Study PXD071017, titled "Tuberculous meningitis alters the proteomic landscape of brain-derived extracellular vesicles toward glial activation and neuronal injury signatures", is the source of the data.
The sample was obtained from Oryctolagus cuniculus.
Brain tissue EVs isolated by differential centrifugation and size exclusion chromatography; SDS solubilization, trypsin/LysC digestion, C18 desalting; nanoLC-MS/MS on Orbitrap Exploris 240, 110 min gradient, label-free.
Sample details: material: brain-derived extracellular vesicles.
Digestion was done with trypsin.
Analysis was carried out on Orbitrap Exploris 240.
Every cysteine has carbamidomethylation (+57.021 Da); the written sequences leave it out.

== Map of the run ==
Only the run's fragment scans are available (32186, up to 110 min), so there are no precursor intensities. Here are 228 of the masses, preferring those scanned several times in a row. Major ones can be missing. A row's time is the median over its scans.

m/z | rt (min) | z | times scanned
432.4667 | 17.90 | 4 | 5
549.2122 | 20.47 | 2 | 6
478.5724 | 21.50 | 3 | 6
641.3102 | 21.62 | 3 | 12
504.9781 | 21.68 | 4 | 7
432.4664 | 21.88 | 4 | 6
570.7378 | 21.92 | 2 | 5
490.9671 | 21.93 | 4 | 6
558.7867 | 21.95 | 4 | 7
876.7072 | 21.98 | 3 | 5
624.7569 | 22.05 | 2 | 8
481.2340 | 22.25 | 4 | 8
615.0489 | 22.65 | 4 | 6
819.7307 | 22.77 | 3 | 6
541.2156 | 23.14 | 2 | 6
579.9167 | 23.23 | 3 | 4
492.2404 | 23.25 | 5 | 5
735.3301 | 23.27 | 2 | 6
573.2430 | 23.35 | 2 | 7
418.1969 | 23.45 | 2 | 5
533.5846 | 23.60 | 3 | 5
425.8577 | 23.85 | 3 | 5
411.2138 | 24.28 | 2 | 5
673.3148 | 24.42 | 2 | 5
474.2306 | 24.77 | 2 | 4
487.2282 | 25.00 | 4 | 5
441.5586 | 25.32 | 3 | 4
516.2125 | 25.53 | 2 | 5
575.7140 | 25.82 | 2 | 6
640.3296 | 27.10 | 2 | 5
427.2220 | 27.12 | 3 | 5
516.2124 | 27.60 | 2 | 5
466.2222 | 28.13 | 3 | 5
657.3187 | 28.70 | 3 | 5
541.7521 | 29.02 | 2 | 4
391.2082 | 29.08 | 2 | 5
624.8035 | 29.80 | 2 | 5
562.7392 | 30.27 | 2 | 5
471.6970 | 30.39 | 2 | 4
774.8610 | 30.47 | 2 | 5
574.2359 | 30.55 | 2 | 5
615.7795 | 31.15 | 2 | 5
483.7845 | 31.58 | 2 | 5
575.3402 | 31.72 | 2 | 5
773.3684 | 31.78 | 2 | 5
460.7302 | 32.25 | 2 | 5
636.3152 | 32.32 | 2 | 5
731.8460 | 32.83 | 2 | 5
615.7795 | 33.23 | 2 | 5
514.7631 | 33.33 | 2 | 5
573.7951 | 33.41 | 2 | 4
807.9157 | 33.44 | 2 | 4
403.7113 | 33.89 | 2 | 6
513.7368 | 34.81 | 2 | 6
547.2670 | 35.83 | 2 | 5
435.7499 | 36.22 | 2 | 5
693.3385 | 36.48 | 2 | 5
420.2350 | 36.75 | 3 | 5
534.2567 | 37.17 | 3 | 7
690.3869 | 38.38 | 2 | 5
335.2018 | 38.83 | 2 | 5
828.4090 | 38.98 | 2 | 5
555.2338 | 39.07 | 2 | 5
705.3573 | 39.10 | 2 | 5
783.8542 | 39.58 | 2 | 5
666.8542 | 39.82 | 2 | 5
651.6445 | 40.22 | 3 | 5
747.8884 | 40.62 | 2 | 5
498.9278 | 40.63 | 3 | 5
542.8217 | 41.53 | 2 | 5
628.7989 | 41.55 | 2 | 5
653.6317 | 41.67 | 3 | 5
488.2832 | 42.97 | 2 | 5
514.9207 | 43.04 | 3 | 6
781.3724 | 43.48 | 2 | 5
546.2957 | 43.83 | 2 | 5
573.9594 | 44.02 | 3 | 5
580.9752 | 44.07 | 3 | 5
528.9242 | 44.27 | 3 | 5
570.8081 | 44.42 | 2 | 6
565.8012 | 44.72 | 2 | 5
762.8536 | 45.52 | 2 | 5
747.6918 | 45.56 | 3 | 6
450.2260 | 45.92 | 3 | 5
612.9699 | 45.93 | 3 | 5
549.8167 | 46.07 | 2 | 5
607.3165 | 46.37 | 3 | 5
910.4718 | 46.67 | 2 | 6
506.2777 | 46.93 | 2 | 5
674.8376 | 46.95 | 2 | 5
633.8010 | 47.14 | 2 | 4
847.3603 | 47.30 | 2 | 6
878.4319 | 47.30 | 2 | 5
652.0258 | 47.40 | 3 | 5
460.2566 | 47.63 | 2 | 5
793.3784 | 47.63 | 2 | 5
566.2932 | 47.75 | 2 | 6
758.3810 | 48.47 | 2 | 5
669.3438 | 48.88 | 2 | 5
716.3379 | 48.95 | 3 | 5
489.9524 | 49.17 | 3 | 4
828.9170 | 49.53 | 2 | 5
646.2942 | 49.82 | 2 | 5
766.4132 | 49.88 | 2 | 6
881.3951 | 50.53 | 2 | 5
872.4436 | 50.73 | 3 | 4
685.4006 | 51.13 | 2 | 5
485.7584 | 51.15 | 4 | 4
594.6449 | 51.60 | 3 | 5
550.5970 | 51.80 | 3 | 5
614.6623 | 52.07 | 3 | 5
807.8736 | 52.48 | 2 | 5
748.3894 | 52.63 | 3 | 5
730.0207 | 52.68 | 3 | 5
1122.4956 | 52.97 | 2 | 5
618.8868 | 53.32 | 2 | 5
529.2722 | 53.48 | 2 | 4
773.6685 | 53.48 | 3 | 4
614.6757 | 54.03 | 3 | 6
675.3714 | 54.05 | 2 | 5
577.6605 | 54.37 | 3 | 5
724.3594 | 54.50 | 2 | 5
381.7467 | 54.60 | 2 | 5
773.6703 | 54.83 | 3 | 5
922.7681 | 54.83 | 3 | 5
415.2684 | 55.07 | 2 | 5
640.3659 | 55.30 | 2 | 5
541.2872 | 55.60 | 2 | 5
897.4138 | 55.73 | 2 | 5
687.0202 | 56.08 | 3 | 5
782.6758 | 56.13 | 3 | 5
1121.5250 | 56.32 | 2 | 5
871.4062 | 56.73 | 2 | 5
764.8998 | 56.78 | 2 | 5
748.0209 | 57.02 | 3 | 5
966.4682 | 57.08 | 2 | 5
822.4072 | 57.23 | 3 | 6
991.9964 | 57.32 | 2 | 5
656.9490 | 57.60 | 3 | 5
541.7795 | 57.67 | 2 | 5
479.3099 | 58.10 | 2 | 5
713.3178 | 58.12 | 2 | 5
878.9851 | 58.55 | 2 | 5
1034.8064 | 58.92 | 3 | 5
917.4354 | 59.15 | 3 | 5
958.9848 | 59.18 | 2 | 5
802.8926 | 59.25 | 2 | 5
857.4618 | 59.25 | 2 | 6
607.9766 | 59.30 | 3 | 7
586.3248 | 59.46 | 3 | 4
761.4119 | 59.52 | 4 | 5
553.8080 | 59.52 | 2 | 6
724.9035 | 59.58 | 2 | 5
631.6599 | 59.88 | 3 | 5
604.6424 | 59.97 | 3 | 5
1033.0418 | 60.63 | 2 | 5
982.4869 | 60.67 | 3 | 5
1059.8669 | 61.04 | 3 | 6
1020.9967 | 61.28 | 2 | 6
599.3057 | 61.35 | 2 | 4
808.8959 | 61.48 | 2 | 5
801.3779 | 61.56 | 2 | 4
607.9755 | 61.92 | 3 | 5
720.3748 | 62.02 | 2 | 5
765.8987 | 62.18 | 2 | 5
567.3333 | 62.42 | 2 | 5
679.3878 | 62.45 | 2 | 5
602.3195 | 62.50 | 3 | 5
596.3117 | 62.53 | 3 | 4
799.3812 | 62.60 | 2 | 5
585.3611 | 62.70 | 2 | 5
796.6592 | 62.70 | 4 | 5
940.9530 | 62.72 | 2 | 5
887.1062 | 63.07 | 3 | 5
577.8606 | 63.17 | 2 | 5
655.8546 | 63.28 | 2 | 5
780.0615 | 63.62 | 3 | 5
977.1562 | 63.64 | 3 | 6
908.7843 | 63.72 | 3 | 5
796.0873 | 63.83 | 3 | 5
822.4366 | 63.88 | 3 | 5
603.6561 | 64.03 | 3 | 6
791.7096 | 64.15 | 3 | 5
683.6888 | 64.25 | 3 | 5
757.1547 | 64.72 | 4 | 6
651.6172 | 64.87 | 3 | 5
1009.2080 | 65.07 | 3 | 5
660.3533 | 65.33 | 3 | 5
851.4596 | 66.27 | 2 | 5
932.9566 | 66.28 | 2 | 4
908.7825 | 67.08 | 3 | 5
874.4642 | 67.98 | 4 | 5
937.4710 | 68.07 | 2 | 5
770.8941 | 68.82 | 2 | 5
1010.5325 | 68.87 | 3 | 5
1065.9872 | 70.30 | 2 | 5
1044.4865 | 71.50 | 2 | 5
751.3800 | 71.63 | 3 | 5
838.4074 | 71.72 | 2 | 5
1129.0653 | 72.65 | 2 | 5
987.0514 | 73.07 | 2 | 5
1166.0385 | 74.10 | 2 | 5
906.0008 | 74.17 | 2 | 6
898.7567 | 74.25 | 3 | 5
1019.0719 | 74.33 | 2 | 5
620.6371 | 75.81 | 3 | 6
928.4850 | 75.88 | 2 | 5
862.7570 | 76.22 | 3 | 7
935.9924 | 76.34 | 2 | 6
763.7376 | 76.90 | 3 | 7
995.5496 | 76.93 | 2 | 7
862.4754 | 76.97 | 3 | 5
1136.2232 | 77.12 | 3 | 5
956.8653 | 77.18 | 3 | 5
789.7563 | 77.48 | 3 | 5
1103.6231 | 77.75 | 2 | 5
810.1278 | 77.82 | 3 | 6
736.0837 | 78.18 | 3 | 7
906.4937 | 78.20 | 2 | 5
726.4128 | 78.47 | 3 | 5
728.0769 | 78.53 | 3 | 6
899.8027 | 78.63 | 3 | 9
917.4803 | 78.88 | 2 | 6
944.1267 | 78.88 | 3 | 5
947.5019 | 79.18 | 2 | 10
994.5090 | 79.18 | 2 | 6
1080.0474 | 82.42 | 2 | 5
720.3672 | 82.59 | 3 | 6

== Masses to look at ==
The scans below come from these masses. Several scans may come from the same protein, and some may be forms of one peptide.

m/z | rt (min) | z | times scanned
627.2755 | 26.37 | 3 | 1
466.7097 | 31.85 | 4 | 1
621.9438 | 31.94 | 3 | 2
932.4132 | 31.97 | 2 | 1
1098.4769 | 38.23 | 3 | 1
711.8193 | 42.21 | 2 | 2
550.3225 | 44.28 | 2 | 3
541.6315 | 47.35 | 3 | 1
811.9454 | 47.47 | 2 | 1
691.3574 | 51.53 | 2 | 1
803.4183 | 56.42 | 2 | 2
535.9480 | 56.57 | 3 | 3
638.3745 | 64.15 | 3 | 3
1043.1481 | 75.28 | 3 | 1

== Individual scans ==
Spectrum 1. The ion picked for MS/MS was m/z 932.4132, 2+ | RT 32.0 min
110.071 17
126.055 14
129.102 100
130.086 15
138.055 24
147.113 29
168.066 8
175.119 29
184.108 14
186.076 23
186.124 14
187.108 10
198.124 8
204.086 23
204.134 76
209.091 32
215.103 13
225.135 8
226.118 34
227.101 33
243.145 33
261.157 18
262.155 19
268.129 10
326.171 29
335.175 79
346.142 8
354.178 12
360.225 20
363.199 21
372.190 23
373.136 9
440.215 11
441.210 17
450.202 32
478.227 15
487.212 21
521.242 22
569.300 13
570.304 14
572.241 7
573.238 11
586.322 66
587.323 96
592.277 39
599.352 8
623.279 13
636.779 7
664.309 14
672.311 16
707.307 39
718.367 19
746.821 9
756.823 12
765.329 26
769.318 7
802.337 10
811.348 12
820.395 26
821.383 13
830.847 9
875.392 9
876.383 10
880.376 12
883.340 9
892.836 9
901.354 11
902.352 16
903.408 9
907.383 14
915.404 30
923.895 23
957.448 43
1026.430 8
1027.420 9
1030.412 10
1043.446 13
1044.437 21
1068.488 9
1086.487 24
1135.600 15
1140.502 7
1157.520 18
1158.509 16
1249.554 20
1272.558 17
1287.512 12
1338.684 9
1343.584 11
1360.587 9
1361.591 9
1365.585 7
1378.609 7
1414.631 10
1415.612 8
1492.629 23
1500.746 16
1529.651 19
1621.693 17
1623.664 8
Best match: NKEDQYEHLDAADMGK
Estimated probability: 99%
Could also be: n/a
From: Heat shock 70 kDa protein 4 (HSPA4, G1SV05)
Annotated peaks: 110.071: immonium H, 129.102: y1-18, 130.086: y1-17, 147.113: y1, 186.124: y2-18, 187.108: y2-17, 204.134: y2, 225.135: b2-18, 226.118: b2-17, 243.145: b2, 335.175: y3, 354.178: b3-18, 372.190: b3, 373.136: int(EDQ), 450.202: y4, 487.212: b4, 521.242: y5, 592.277: y6, 636.779: b10(2+), 707.307: y7, 746.821: y13(2+), 756.823: b13-17(2+), 765.329: b13(2+), 802.337: y14-18(2+), 811.348: y14(2+), 820.395: y8, 830.847: b14(2+), 875.392: y15(2+), 907.383: b7, 923.895: p-17(2+), 957.448: y9, 1026.430: b8-18, 1027.420: b8-17, 1044.437: b8, 1068.488: y10-18, 1086.487: y10, 1140.502: b9-17, 1157.520: b9, 1249.554: y11, 1272.558: b10, 1343.584: b11, 1360.587: y12-17, 1361.591: y12-17 M+1, 1414.631: b12, 1492.629: y13, 1529.651: b13, 1621.693: y14

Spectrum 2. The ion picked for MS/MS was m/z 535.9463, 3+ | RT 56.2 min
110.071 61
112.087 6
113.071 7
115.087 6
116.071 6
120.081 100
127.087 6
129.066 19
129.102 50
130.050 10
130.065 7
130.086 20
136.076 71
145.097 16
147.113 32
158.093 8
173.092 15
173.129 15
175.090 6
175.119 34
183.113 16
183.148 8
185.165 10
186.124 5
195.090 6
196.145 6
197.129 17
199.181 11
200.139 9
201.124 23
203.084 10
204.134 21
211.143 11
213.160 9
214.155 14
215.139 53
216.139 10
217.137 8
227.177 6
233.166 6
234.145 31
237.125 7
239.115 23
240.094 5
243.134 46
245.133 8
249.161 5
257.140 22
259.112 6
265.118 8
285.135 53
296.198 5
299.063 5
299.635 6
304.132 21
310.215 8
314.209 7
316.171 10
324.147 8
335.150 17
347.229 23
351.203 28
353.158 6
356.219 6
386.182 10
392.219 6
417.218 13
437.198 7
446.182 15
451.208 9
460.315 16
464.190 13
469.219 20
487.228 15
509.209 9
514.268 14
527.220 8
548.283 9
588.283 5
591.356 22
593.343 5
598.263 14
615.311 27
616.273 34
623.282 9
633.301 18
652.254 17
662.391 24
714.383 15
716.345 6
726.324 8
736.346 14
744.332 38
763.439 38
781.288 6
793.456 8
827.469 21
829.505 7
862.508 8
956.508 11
Best match: HFTTEQVTAMLLSK
Estimated probability: 99%
Could also be: n/a
From: Heat shock 70 kDa protein 4 (HSPA4, G1SV05)
Annotated peaks: 110.071: immonium H, 120.081: immonium F, 129.102: y1-18, 130.086: y1-17, 147.113: y1, 234.145: y2, 257.140: a2, 285.135: b2, 296.198: int(LLS-18), 299.635: b5-18(2+), 304.132: int(TAM), 314.209: int(LLS), 316.171: int(AML), 347.229: y3, 386.182: b3, 417.218: int(TAML), 460.315: y4, 469.219: b4-18, 487.228: b4, 588.283: a5, 591.356: y5, 598.263: b5-18, 616.273: b5, 662.391: y6, 726.324: b6-18, 744.332: b6, 763.439: y7, 862.508: y8

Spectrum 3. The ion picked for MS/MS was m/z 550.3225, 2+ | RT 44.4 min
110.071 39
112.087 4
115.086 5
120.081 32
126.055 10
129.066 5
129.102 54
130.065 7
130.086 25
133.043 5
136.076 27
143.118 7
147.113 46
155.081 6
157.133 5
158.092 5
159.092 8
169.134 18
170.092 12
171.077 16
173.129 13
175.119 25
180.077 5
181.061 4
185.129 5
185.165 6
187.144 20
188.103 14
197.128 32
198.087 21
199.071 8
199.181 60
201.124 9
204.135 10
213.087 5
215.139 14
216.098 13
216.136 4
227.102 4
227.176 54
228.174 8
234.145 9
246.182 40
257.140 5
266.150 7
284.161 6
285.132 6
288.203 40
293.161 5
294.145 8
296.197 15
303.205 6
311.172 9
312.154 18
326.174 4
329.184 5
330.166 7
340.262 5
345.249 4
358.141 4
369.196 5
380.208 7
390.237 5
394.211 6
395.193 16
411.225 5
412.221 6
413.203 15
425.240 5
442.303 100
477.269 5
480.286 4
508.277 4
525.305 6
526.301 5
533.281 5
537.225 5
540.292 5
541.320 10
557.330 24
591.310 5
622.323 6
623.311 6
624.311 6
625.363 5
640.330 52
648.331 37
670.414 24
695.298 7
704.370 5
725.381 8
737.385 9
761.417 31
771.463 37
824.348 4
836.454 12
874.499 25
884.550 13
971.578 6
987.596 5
Best match: QSLTLDPVVK
Estimated probability: 99%
Could also be: n/a
From: Heat shock 70 kDa protein 4 (HSPA4, G1SV05)
Annotated peaks: 129.102: y1-18, 130.086: y1-17, 147.113: y1, 188.103: a2, 198.087: b2-18, 199.071: b2-17, 216.098: b2, 246.182: y2, 296.197: int(PVV), 311.172: b3-18, 312.154: b3-17, 326.174: int(LDP), 329.184: b3, 330.166: int(TLD), 345.249: y3, 411.225: int(DPVV), 412.221: b4-18, 413.203: b4-17, 425.240: int(LDPV), 442.303: y4, 525.305: b5-18, 541.320: p-18(2+), 557.330: y5, 640.330: b6-18, 670.414: y6, 737.385: b7-18, 771.463: y7, 836.454: b8-18, 884.550: y8, 971.578: y9
Probably co-isolated: LLIIGNSSVGK, charge 2, m/z 550.84; its peaks: 204.135: y2, 227.176: b2, 303.205: y3, 340.262: b3, 390.237: y4, 477.269: y5, 591.310: y6, 648.331: y7, 761.417: y8, 874.499: y9

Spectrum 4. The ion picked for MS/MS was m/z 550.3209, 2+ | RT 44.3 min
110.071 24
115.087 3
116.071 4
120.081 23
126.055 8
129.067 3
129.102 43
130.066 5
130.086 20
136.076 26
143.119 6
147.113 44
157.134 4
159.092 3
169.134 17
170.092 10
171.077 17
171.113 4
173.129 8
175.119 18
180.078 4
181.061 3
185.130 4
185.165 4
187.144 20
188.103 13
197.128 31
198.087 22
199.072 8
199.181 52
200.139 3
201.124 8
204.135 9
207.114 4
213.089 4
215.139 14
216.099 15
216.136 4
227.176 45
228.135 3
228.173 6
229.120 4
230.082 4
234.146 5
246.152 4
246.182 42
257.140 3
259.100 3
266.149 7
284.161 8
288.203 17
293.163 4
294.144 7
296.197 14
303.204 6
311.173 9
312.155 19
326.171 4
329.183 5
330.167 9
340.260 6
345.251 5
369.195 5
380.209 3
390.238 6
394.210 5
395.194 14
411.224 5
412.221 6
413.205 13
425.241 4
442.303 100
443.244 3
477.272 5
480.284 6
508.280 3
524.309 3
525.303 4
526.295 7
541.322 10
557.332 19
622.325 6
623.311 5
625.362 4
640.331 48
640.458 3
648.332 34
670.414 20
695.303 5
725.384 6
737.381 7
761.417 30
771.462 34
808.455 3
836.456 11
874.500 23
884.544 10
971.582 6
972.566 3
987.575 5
The same precursor as scan 3 and at about the same time. Recurring here: scan 3's y2, y3, y4, y5, y6, y7, y8 and y9.
Best match: QSLTLDPVVK
Estimated probability: 99%
Could also be: n/a
From: Heat shock 70 kDa protein 4 (HSPA4, G1SV05)
Annotated peaks: 129.102: y1-18, 130.086: y1-17, 147.113: y1, 169.134: int(PV-28), 173.129: int(SL-28), 187.144: int(LT-28), 188.103: a2, 197.128: int(PV), 198.087: b2-18, 199.072: b2-17, 201.124: int(SL), 213.089: int(DP), 215.139: int(LT), 216.099: b2, 228.173: y2-18, 229.120: int(LD), 246.182: y2, 296.197: int(PVV), 311.173: b3-18, 312.155: b3-17, 326.171: int(LDP), 329.183: b3, 330.167: int(TLD), 345.251: y3, 411.224: int(DPVV), 412.221: b4-18, 413.205: b4-17, 425.241: int(LDPV), 442.303: y4, 525.303: b5-18, 526.295: b5-17, 541.322: p-18(2+), 557.332: y5, 640.331: b6-18, 670.414: y6, 737.381: b7-18, 771.462: y7, 836.456: b8-18, 884.544: y8, 971.582: y9
Probably co-isolated: LLIIGNSSVGK, charge 2, m/z 550.84; its peaks: 204.135: y2, 227.176: b2, 303.204: y3, 340.260: b3, 390.238: y4, 648.332: y7, 761.417: y8, 874.500: y9

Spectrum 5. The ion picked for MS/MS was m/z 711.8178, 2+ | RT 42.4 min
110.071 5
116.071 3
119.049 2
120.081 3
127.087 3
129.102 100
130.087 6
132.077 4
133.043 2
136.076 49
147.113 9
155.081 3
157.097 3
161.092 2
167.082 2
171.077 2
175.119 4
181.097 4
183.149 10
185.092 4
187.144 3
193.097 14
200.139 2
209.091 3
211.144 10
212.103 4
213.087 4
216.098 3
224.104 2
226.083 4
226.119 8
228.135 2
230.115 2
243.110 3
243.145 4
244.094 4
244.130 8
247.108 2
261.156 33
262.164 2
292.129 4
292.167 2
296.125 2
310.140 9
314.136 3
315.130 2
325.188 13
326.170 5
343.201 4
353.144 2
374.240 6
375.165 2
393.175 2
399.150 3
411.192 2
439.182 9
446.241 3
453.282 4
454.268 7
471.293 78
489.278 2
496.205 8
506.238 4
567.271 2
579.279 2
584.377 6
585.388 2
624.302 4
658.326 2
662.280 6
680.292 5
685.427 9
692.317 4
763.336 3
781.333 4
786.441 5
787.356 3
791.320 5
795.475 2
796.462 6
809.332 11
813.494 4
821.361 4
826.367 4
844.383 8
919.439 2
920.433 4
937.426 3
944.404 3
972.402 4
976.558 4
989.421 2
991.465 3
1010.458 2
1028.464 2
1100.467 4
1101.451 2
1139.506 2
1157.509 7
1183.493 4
Best match: STNEAVEWMNNK
Estimated probability: 90%
Could also be: n/a
From: Heat shock 70 kDa protein 4 (HSPA4, G1SV05)
Annotated peaks: 129.102: y1-18, 130.087: y1-17, 147.113: y1, 161.092: a2, 171.077: b2-18, 243.145: y2-18, 244.130: y2-17, 261.156: y2, 506.238: y4, 692.317: y5, 821.361: y6, 920.433: y7, 991.465: y8
Probably co-isolated: GYKPPDEGPSEYQTIPLNK, charge 3, m/z 711.69; its peaks: 374.240: y3, 446.241: b4, 471.293: y4, 584.377: y5, 685.427: y6, 844.383: b8, 1028.464: b10, 1157.509: b11

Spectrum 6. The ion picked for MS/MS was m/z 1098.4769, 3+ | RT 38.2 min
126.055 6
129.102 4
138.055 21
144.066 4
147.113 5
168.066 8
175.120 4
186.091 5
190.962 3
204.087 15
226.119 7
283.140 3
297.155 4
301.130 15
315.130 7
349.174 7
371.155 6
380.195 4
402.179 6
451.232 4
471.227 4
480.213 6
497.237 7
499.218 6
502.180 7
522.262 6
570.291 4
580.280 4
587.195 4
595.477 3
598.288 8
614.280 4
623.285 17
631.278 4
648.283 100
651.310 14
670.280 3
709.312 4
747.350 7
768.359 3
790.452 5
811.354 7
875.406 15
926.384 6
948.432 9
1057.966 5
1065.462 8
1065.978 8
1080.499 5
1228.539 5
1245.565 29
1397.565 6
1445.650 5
Best match: NAEQN(deam)GPVDGQGDNPGPQAAEPGTDGAVPSDSDK isolated at M+1
Estimated probability: 85%
Could also be: something else (prob. 15%)
From: Heat shock 70 kDa protein 4 (HSPA4, G1SV05)
Annotated peaks: 129.102: y1-18, 147.113: y1, 186.091: b2, 226.119: int(PQ), 283.140: int(GPQ), 297.155: int(PQA), 315.130: b3, 349.174: y3, 371.155: int(PGTD), 380.195: int(PGPQ), 451.232: int(PGPQA), 497.237: int(PVDGQ), 499.218: int(PGTDGA), 502.180: int(PSDSD), 614.280: y13-18(2+), 623.285: y13(2+), 648.283: y6, 747.350: y7, 811.354: b8, 875.406: y9, 926.384: b9, 948.432: y20(2+), 1228.539: y13-17, 1245.565: y13, 1397.565: b14, 1445.650: y15

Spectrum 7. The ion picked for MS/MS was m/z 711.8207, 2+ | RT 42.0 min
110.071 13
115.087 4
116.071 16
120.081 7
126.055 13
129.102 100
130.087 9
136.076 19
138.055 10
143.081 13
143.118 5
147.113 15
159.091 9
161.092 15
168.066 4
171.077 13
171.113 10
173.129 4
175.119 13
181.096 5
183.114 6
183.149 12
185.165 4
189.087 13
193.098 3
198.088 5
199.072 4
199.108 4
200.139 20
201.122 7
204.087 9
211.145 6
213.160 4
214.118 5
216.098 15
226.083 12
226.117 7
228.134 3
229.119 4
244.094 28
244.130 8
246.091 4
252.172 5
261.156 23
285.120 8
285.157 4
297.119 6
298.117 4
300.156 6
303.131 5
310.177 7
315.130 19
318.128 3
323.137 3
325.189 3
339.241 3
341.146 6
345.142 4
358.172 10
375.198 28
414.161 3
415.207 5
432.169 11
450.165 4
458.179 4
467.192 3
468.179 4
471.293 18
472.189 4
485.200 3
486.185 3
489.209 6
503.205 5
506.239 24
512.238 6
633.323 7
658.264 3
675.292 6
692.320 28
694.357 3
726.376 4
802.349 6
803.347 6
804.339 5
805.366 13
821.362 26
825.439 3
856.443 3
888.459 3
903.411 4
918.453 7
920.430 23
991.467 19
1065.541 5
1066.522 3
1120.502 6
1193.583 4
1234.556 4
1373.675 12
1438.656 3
The same precursor as scan 5 and at about the same time. The peaks in common include scan 5's y1, y2, y4, y5, y6, y7 and y8.
Best match: STNEAVEWMNNK
Estimated probability: 99%
Could also be: n/a
From: Heat shock 70 kDa protein 4 (HSPA4, G1SV05)
Annotated peaks: 129.102: y1-18, 130.087: y1-17, 147.113: y1, 159.091: immonium W, 161.092: a2, 171.077: b2-18, 189.087: b2, 244.130: y2-17, 261.156: y2, 285.120: b3-18, 297.119: int(NEA-18), 300.156: int(EAV), 303.131: b3, 315.130: int(NEA), 345.142: int(TNE), 358.172: y3-17, 375.198: y3, 414.161: b4-18, 432.169: b4, 485.200: b5-18, 486.185: b5-17, 489.209: y4-17, 503.205: b5, 506.239: y4, 675.292: y5-17, 692.320: y5, 803.347: y6-18, 804.339: y6-17, 821.362: y6, 903.411: y7-17, 920.430: y7, 991.467: y8, 1120.502: y9, 1234.556: y10
Probably co-isolated: NLKPIKPM(ox)QFLGDEETVR, charge 3, m/z 711.04; its peaks: 175.119: y1, 228.134: b2, 633.323: y5, 805.366: y7, 918.453: y8, 1193.583: y10

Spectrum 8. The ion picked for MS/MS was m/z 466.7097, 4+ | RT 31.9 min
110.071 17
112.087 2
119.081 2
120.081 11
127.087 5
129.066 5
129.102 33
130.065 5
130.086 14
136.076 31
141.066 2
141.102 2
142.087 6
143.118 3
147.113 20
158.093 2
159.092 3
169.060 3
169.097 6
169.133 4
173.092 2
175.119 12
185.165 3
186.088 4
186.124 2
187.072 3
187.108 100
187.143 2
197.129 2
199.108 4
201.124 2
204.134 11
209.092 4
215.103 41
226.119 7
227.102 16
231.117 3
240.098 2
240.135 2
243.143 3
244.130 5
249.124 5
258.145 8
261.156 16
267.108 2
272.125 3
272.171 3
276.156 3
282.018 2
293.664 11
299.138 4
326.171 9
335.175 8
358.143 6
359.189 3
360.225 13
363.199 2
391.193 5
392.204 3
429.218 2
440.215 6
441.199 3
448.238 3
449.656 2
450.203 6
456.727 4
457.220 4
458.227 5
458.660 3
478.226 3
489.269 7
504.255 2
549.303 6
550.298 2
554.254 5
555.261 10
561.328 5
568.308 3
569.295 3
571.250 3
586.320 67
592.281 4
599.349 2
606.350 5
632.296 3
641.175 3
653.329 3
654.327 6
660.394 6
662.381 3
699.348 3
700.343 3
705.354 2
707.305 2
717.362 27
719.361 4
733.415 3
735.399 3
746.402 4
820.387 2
The same neutral mass as scan 1, in a different charge state and at about the same time. The peaks in common include scan 1's b2, y1, y2, y3, y4, y6, y7 and y8.
Best match: NKEDQYEHLDAADMGK
Estimated probability: 99%
Could also be: n/a
From: Heat shock 70 kDa protein 4 (HSPA4, G1SV05)
Annotated peaks: 110.071: immonium H, 129.102: y1-18, 130.086: y1-17, 136.076: immonium Y, 147.113: y1, 186.124: y2-18, 187.108: y2-17, 204.134: y2, 226.119: b2-17, 243.143: b2, 299.138: b5-18(2+), 335.175: y3, 450.203: y4, 592.281: y6, 707.305: y7, 820.387: y8
Probably co-isolated: DVMPEVNK, charge 2, m/z 466.23; its peaks: 215.103: b2, 261.156: y2, 360.225: y3, 489.269: y4, 586.320: y5, 717.362: y6

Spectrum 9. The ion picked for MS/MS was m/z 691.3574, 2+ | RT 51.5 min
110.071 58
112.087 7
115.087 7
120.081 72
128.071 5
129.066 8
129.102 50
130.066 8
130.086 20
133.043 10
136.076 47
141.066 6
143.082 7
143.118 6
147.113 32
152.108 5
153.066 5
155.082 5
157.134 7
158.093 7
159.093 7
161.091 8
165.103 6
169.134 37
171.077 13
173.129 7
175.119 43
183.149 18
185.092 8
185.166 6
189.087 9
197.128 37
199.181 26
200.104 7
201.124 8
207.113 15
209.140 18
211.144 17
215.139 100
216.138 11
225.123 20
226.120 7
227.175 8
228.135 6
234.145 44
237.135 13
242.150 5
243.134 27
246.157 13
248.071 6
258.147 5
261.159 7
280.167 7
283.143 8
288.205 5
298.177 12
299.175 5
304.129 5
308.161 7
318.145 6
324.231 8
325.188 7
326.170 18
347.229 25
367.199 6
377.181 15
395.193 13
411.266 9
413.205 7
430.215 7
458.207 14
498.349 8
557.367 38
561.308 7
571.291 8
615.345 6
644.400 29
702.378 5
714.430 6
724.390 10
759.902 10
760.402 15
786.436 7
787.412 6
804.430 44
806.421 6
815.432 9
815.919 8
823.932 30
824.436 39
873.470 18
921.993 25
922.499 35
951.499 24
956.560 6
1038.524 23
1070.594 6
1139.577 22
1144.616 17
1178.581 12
Best match: ELTSFCSPIISK
Estimated probability: 99%
Could also be: n/a
From: Heat shock 70 kDa protein 4 (HSPA4, G1SV05)
Annotated peaks: 120.081: immonium F, 129.102: y1-18, 130.086: y1-17, 133.043: immonium C(cam), 147.113: y1, 215.139: a2, 225.123: b2-18, 234.145: y2, 243.134: b2, 280.167: int(SPI-18), 298.177: int(SPI), 324.231: int(PII), 326.170: b3-18, 347.229: y3, 413.205: b4-18, 458.207: int(CSPI), 557.367: y5, 644.400: y6, 804.430: y7, 951.499: y8, 1038.524: y9, 1139.577: y10

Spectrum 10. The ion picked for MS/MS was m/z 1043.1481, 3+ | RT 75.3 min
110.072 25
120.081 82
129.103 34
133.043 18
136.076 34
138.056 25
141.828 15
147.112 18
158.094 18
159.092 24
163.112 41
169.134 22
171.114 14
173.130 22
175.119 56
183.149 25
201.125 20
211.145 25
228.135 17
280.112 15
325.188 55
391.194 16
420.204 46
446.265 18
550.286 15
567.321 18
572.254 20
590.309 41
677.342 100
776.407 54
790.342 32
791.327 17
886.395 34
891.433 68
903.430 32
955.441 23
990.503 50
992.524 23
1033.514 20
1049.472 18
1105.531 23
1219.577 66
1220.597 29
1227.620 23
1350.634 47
Best match: LMSANASDLPLNIECFMNDVDVSGIMNR isolated at M+1
Estimated probability: 80%
Could also be: LMSANASDLPLN(deam)IECFMNDVDVSGIMNR (prob. 10%)
The extra dalton could be deamidation or an isotope peak.
From: Heat shock 70 kDa protein 4 (HSPA4, G1SV05)
Annotated peaks (best match): 120.081: immonium F, 133.043: immonium C(cam), 158.094: y1-17, 171.114: int(GI), 175.119: y1, 183.149: int(LP-28), 211.145: int(LP), 228.135: int(LN), 325.188: int(PLN), 420.204: y3, 590.309: y5, 677.342: y6, 776.407: y7, 790.342: b8, 886.395: b9-17, 891.433: y8, 903.430: b9, 990.503: y9, 1105.531: y10, 1219.577: y11, 1227.620: b12, 1350.634: y12

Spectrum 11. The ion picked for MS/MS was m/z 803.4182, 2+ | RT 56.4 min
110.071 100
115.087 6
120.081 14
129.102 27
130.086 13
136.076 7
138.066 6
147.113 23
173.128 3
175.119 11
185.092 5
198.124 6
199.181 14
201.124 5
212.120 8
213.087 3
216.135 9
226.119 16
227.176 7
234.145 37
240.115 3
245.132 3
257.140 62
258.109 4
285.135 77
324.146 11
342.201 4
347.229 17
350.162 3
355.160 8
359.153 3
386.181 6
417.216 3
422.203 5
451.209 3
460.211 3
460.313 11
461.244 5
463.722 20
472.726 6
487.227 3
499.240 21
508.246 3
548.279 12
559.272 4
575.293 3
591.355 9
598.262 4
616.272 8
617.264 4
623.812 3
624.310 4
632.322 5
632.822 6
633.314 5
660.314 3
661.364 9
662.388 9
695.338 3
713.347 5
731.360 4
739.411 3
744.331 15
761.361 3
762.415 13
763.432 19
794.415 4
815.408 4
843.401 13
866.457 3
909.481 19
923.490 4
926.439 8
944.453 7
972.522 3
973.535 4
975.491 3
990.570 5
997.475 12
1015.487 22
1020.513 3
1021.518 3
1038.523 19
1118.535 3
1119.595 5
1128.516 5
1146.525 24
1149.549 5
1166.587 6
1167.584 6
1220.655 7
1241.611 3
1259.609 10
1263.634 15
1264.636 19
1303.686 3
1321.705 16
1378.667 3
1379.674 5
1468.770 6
The same neutral mass as scan 2, in a different charge state and at about the same time. Recurring here: scan 2's b6, y1, y2, y3, y4, y5, y6 and y7.
Best match: HFTTEQVTAMLLSK
Estimated probability: 99%
Could also be: n/a
From: Heat shock 70 kDa protein 4 (HSPA4, G1SV05)
Annotated peaks: 110.071: immonium H, 120.081: immonium F, 129.102: y1-18, 130.086: y1-17, 147.113: y1, 173.128: int(VT-28), 199.181: int(LL-28), 201.124: int(VT), 216.135: y2-18, 227.176: int(LL), 234.145: y2, 245.132: int(ML), 257.140: a2, 258.109: int(EQ), 285.135: b2, 347.229: y3, 386.181: b3, 417.216: int(TAML), 422.203: b7(2+), 460.313: y4, 463.722: b8-18(2+), 472.726: b8(2+), 487.227: b4, 499.240: b9-18(2+), 508.246: b9(2+), 591.355: y5, 598.262: b5-18, 616.272: b5, 662.388: y6, 744.331: b6, 763.432: y7, 794.415: p-18(2+), 815.408: a7, 843.401: b7, 926.439: b8-18, 944.453: b8, 973.535: y9-17, 990.570: y9, 997.475: b9-18, 1015.487: b9, 1118.535: a10, 1128.516: b10-18, 1146.525: b10, 1220.655: y11, 1259.609: b11, 1303.686: y12-18, 1321.705: y12, 1468.770: y13

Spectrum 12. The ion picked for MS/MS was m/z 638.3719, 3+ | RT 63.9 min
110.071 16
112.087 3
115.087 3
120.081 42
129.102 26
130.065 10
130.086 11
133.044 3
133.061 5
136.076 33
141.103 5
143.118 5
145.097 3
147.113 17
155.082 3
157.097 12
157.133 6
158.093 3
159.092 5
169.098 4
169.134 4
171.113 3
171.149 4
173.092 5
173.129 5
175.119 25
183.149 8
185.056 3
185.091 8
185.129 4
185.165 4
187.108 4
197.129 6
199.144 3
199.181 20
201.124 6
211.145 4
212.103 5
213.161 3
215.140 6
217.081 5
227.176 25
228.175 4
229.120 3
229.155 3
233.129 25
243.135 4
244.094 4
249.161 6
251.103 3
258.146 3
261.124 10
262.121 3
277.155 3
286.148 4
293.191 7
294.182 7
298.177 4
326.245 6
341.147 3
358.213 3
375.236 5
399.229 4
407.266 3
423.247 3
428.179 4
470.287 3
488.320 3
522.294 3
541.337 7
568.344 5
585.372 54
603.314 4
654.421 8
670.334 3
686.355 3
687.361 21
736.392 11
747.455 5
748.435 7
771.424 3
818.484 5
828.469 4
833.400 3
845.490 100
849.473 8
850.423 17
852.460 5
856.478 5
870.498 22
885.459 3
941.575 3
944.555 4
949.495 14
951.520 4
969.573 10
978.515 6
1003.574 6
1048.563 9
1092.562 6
Best match: VKEIAITDVVPYPISLR
Estimated probability: 99%
Could also be: n/a
From: Heat shock 70 kDa protein 4 (HSPA4, G1SV05)
Annotated peaks: 112.087: immonium R-17, 136.076: immonium Y, 158.093: y1-17, 175.119: y1, 211.145: b2-17, 228.175: b2, 293.191: y5(2+), 298.177: int(PIS), 358.213: y3-17, 375.236: y3, 423.247: y7(2+), 488.320: y4, 541.337: b5, 568.344: y5-17, 585.372: y5, 654.421: b6, 748.435: y6, 828.469: y7-17, 845.490: y7, 870.498: b8, 941.575: a9, 944.555: y8, 969.573: b9
Probably co-isolated: SPNELVDDLFK, charge 2, m/z 638.83; its peaks: 147.113: y1, 185.091: b2, 294.182: y2, 407.266: y3, 428.179: b4, 522.294: y4, 736.392: y6, 849.473: y7, 978.515: y8, 1092.562: y9

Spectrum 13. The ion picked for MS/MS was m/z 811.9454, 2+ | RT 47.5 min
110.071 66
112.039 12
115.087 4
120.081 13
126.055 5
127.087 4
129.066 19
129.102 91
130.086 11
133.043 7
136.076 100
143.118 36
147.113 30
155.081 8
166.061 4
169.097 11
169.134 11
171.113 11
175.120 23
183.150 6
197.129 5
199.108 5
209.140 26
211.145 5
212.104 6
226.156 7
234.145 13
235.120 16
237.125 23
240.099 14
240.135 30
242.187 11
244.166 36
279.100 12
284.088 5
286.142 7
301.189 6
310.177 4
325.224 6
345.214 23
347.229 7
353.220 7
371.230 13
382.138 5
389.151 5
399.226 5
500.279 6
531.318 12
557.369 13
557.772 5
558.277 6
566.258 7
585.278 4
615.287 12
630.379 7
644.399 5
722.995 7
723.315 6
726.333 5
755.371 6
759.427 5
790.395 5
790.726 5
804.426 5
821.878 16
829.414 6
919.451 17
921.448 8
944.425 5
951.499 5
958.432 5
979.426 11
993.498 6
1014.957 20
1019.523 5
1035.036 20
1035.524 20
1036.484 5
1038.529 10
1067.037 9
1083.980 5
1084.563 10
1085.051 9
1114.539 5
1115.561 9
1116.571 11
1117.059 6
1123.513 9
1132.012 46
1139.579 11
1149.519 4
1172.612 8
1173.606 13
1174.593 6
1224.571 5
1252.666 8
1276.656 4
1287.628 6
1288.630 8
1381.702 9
Against scan 9, this peptide measures about 241.18 Da heavier. Recurring here: that scan's y2, y3, y5, y6, y7, y8, y9 and y10.
Best match: IKELTSFCSPIISK
Estimated probability: 90%
Could also be: n/a
From: Heat shock 70 kDa protein 4 (HSPA4, G1SV05)
Annotated peaks: 120.081: immonium F, 129.102: y1-18, 130.086: y1-17, 133.043: immonium C(cam), 147.113: y1, 234.145: y2, 242.187: b2, 347.229: y3, 353.220: b3-18, 371.230: b3, 557.369: y5, 644.399: y6, 804.426: y7, 951.499: y8, 1038.529: y9, 1139.579: y10, 1252.666: y11, 1276.656: b11, 1381.702: y12

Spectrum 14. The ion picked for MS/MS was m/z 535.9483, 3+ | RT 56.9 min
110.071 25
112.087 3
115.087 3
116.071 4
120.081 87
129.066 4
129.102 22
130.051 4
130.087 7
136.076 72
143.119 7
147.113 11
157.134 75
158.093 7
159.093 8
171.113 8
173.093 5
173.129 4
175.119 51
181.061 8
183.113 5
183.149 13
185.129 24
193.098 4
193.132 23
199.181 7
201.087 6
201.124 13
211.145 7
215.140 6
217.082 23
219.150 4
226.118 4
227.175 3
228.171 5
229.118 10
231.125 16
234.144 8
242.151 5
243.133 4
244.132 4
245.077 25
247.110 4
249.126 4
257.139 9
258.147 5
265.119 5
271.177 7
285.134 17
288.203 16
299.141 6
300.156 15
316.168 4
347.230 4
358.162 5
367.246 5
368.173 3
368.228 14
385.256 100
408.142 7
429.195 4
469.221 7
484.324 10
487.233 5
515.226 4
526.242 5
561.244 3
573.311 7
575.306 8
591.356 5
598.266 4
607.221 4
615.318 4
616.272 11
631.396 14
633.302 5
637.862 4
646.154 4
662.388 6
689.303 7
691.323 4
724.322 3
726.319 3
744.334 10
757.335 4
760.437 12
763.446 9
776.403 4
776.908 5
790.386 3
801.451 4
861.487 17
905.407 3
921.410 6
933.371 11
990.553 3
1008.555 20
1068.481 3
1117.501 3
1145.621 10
The same neutral mass as scan 11, at another charge. Shared peaks include scan 11's b6, y1, y2, y3, y5, y6, y7 and y9.
Best match: HFTTEQVTAMLLSK
Estimated probability: 99%
Could also be: n/a
From: Heat shock 70 kDa protein 4 (HSPA4, G1SV05)
Annotated peaks: 110.071: immonium H, 120.081: immonium F, 129.102: y1-18, 130.087: y1-17, 147.113: y1, 234.144: y2, 257.139: a2, 285.134: b2, 316.168: int(AML), 347.230: y3, 368.173: b3-18, 469.221: b4-18, 487.233: b4, 591.356: y5, 598.266: b5-18, 616.272: b5, 662.388: y6, 726.319: b6-18, 744.334: b6, 763.446: y7, 990.553: y9
Probably co-isolated: ALDEYYDKHFTEFVPLR, charge 4, m/z 536.52; its peaks: 175.119: y1, 185.129: b2, 288.203: y2, 300.156: b3, 385.256: y3, 429.195: b4, 484.324: y4, 631.396: y5, 760.437: y6, 861.487: y7, 1008.555: y8

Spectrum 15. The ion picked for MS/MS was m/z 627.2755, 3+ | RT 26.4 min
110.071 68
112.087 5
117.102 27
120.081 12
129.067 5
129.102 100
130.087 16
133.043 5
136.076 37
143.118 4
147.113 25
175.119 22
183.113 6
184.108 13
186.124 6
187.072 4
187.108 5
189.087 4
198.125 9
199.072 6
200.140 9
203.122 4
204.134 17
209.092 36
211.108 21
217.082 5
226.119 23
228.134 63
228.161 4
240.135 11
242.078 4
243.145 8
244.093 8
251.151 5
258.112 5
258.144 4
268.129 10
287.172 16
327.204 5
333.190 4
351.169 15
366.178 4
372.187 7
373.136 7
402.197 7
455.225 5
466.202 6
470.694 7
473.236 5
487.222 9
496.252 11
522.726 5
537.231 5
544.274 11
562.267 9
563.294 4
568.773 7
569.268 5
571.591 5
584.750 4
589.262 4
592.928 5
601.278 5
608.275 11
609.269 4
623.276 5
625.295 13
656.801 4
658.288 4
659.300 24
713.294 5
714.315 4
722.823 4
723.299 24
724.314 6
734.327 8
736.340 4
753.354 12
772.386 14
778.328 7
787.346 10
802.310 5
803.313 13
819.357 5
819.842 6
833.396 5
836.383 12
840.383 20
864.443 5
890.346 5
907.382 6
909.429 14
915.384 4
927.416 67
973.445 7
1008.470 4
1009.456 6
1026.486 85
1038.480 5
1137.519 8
Against scan 1, the neutral mass is about 15.99 Da heavier. Recurring here: that scan's b2, b3, b4, b7, y1 and y2. Moved by the same mass: scan 1's y3 to 351.169, y4 to 466.202, y5 to 537.231, y6 to 608.275, y7 to 723.299.
Best match: NKEDQYEHLDAADM(ox)GK
Estimated probability: 99%
Could also be: n/a
From: Heat shock 70 kDa protein 4 (HSPA4, G1SV05)
Annotated peaks: 110.071: immonium H, 129.102: y1-18, 130.087: y1-17, 136.076: immonium Y, 147.113: y1, 186.124: y2-18, 187.108: y2-17, 204.134: y2, 226.119: b2-17, 243.145: b2, 287.172: y3-64, 351.169: y3, 366.178: int(HLD), 372.187: b3, 373.136: int(EDQ), 402.197: y4-64, 466.202: y4, 473.236: y5-64, 487.222: b4, 522.726: b8(2+), 537.231: y5, 544.274: y6-64, 589.262: y15(3+), 608.275: y6, 659.300: y7-64, 723.299: y7, 772.386: y8-64, 778.328: b6, 787.346: y14-64(2+), 819.357: y14(2+), 836.383: y8, 890.346: b7-17, 907.382: b7, 973.445: y9, 1038.480: y10-64
Probably co-isolated: VQVSSQEYSAR, charge 2, m/z 627.31; its peaks: 175.119: y1, 228.134: b2, 327.204: b3, 333.190: y3, 496.252: y4, 625.295: y5, 753.354: y6, 840.383: y7, 927.416: y8, 1008.470: b9, 1026.486: y9

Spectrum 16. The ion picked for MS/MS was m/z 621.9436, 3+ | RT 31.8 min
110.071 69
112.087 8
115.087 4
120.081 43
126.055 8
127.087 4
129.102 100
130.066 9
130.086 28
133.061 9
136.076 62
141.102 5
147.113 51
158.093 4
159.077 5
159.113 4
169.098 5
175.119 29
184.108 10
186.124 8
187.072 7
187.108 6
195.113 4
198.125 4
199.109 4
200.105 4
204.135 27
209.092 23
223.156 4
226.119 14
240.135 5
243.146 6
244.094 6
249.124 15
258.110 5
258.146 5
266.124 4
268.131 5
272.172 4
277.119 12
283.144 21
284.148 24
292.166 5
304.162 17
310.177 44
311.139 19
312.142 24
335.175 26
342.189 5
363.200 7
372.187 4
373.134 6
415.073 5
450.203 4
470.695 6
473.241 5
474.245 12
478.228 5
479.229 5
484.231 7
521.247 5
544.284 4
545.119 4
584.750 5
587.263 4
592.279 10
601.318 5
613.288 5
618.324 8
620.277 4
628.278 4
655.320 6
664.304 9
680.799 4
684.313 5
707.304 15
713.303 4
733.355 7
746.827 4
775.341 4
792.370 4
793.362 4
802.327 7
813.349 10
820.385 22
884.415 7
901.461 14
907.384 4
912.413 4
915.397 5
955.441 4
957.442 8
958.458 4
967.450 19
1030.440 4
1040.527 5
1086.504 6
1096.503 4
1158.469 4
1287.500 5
The same neutral mass as scan 8, at another charge and at about the same time. Recurring here: that scan's b2, y1, y2, y3, y4, y6, y7 and y8.
Best match: NKEDQYEHLDAADMGK
Estimated probability: 99%
Could also be: n/a
From: Heat shock 70 kDa protein 4 (HSPA4, G1SV05)
Annotated peaks: 110.071: immonium H, 129.102: y1-18, 130.086: y1-17, 136.076: immonium Y, 147.113: y1, 186.124: y2-18, 187.108: y2-17, 204.135: y2, 226.119: b2-17, 243.146: b2, 258.110: int(DAA), 335.175: y3, 372.187: b3, 373.134: int(EDQ), 450.203: y4, 479.229: y9(2+), 521.247: y5, 592.279: y6, 680.799: y12-17(2+), 707.304: y7, 746.827: y13(2+), 820.385: y8, 907.384: b7, 957.442: y9, 1086.504: y10

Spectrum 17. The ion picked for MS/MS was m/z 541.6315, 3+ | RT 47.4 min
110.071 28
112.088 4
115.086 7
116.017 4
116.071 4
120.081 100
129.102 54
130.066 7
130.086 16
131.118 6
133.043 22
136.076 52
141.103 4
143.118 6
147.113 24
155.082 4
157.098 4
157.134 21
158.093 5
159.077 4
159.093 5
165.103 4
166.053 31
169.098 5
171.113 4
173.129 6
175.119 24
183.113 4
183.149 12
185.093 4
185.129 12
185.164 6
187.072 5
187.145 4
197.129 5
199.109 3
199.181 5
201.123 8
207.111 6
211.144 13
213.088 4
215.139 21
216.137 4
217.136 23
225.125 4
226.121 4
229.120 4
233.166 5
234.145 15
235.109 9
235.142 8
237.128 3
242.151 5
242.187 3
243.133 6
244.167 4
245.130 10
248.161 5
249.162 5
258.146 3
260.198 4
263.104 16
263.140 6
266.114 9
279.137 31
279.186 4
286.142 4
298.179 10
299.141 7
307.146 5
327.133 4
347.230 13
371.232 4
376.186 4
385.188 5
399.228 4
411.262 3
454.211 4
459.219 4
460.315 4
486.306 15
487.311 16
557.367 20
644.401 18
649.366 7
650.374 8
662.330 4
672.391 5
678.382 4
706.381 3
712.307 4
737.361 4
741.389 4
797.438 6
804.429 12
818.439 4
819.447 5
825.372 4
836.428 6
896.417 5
The same neutral mass as scan 13, at another charge and at about the same time. The peaks in common include that scan's b2, b3, y1, y2, y3, y5, y6 and y7.
Best match: IKELTSFCSPIISK
Estimated probability: 99%
Could also be: n/a
From: Heat shock 70 kDa protein 4 (HSPA4, G1SV05)
Annotated peaks: 120.081: immonium F, 129.102: y1-18, 130.086: y1-17, 133.043: immonium C(cam), 147.113: y1, 216.137: y2-18, 234.145: y2, 242.187: b2, 279.186: y5(2+), 298.179: int(SPI), 347.230: y3, 371.232: b3, 411.262: int(SPII), 460.315: y4, 557.367: y5, 644.401: y6, 672.391: b6, 804.429: y7

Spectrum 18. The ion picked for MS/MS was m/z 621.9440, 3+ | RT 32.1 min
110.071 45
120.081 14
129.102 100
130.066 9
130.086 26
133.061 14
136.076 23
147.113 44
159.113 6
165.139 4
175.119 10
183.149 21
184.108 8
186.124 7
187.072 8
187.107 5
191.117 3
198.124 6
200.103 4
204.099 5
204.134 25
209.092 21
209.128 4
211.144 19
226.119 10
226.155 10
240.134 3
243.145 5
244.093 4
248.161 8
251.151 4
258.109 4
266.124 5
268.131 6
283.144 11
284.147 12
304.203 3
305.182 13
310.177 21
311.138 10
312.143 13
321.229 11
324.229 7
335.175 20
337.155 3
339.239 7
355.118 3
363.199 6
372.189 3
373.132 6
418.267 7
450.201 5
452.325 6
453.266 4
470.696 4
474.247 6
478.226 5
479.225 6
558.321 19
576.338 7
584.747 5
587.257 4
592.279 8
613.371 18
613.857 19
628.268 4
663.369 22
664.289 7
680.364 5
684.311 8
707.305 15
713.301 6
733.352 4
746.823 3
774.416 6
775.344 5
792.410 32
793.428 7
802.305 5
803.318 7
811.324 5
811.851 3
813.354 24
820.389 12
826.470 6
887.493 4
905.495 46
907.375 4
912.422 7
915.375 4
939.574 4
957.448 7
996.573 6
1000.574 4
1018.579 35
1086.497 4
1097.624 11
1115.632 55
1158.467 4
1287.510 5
Same neutral mass as scan 8, in a different charge state and at about the same time. Shared peaks include that scan's b2, y1, y2, y3, y4, y6, y7 and y8.
Best match: NKEDQYEHLDAADMGK
Estimated probability: 99%
Could also be: n/a
From: Heat shock 70 kDa protein 4 (HSPA4, G1SV05)
Annotated peaks: 110.071: immonium H, 129.102: y1-18, 130.086: y1-17, 136.076: immonium Y, 147.113: y1, 186.124: y2-18, 187.107: y2-17, 204.134: y2, 226.119: b2-17, 243.145: b2, 258.109: int(DAA), 335.175: y3, 372.189: b3, 450.201: y4, 479.225: y9(2+), 592.279: y6, 628.268: b10-17(2+), 707.305: y7, 746.823: y13(2+), 820.389: y8, 907.375: b7, 957.448: y9, 1086.497: y10

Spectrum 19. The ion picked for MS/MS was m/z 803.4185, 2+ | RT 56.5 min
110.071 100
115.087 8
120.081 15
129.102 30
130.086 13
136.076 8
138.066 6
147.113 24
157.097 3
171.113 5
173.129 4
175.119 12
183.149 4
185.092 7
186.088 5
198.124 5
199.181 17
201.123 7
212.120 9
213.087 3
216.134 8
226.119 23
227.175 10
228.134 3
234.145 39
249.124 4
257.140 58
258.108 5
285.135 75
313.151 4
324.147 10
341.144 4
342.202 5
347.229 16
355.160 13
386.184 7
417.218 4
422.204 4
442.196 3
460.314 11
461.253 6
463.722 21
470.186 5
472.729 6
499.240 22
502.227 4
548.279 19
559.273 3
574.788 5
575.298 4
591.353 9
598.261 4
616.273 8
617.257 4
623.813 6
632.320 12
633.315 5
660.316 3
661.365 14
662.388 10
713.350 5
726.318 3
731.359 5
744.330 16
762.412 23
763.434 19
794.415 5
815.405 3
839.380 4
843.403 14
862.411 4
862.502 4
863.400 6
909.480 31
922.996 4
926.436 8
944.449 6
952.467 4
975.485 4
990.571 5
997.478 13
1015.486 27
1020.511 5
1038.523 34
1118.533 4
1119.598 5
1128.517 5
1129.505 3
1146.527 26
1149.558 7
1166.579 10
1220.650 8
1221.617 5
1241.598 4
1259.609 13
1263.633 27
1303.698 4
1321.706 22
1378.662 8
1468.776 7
The same precursor as scan 11 and at about the same time. Recurring here: that scan's y4, y5, y6, y7, y9, y11, y12 and y13.
Best match: HFTTEQVTAMLLSK
Estimated probability: 99%
Could also be: n/a
From: Heat shock 70 kDa protein 4 (HSPA4, G1SV05)
Annotated peaks: 110.071: immonium H, 120.081: immonium F, 129.102: y1-18, 130.086: y1-17, 147.113: y1, 173.129: int(VT-28), 199.181: int(LL-28), 201.123: int(VT), 216.134: y2-18, 227.175: int(LL), 228.134: int(QV), 234.145: y2, 249.124: int(FT), 257.140: a2, 258.108: int(EQ), 285.135: b2, 347.229: y3, 386.184: b3, 417.218: int(TAML), 422.204: b7(2+), 460.314: y4, 463.722: b8-18(2+), 472.729: b8(2+), 499.240: b9-18(2+), 591.353: y5, 598.261: b5-18, 616.273: b5, 662.388: y6, 726.318: b6-18, 744.330: b6, 763.434: y7, 794.415: p-18(2+), 815.405: a7, 843.403: b7, 862.502: y8, 926.436: b8-18, 944.449: b8, 990.571: y9, 997.478: b9-18, 1015.486: b9, 1118.533: a10, 1128.517: b10-18, 1129.505: b10-17, 1146.527: b10, 1220.650: y11, 1241.598: b11-18, 1259.609: b11, 1303.698: y12-18, 1321.706: y12, 1468.776: y13

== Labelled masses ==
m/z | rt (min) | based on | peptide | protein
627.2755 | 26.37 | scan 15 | NKEDQYEHLDAADM(ox)GK | HSPA4
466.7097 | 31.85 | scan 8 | NKEDQYEHLDAADMGK | HSPA4
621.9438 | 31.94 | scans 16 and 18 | NKEDQYEHLDAADMGK | HSPA4
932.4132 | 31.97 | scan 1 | NKEDQYEHLDAADMGK | HSPA4
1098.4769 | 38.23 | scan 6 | NAEQN(deam)GPVDGQGDNPGPQAAEPGTDGAVPSDSDK isolated at M+1 | HSPA4
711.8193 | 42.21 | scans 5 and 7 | STNEAVEWMNNK | HSPA4
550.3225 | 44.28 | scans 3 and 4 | QSLTLDPVVK | HSPA4
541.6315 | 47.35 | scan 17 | IKELTSFCSPIISK | HSPA4
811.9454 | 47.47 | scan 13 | IKELTSFCSPIISK | HSPA4
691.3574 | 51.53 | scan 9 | ELTSFCSPIISK | HSPA4
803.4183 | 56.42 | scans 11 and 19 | HFTTEQVTAMLLSK | HSPA4
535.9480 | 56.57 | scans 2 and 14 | HFTTEQVTAMLLSK | HSPA4
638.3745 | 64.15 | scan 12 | VKEIAITDVVPYPISLR | HSPA4
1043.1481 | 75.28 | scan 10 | LMSANASDLPLNIECFMNDVDVSGIMNR isolated at M+1 (uncertain) | HSPA4

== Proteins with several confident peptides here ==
- Scans 1, 2, 3, 4, 5, 6, 7, 8, 9, 10, 11, 12, 13, 14, 15, 16, 17, 18 and 19: 9 peptides of Heat shock 70 kDa protein 4 (HSPA4, G1SV05). These scans cover residues 108-121, 273-300, 386-402, 715-730, 734-745, 752-761, 769-782 and 796-829 of its 837 residues.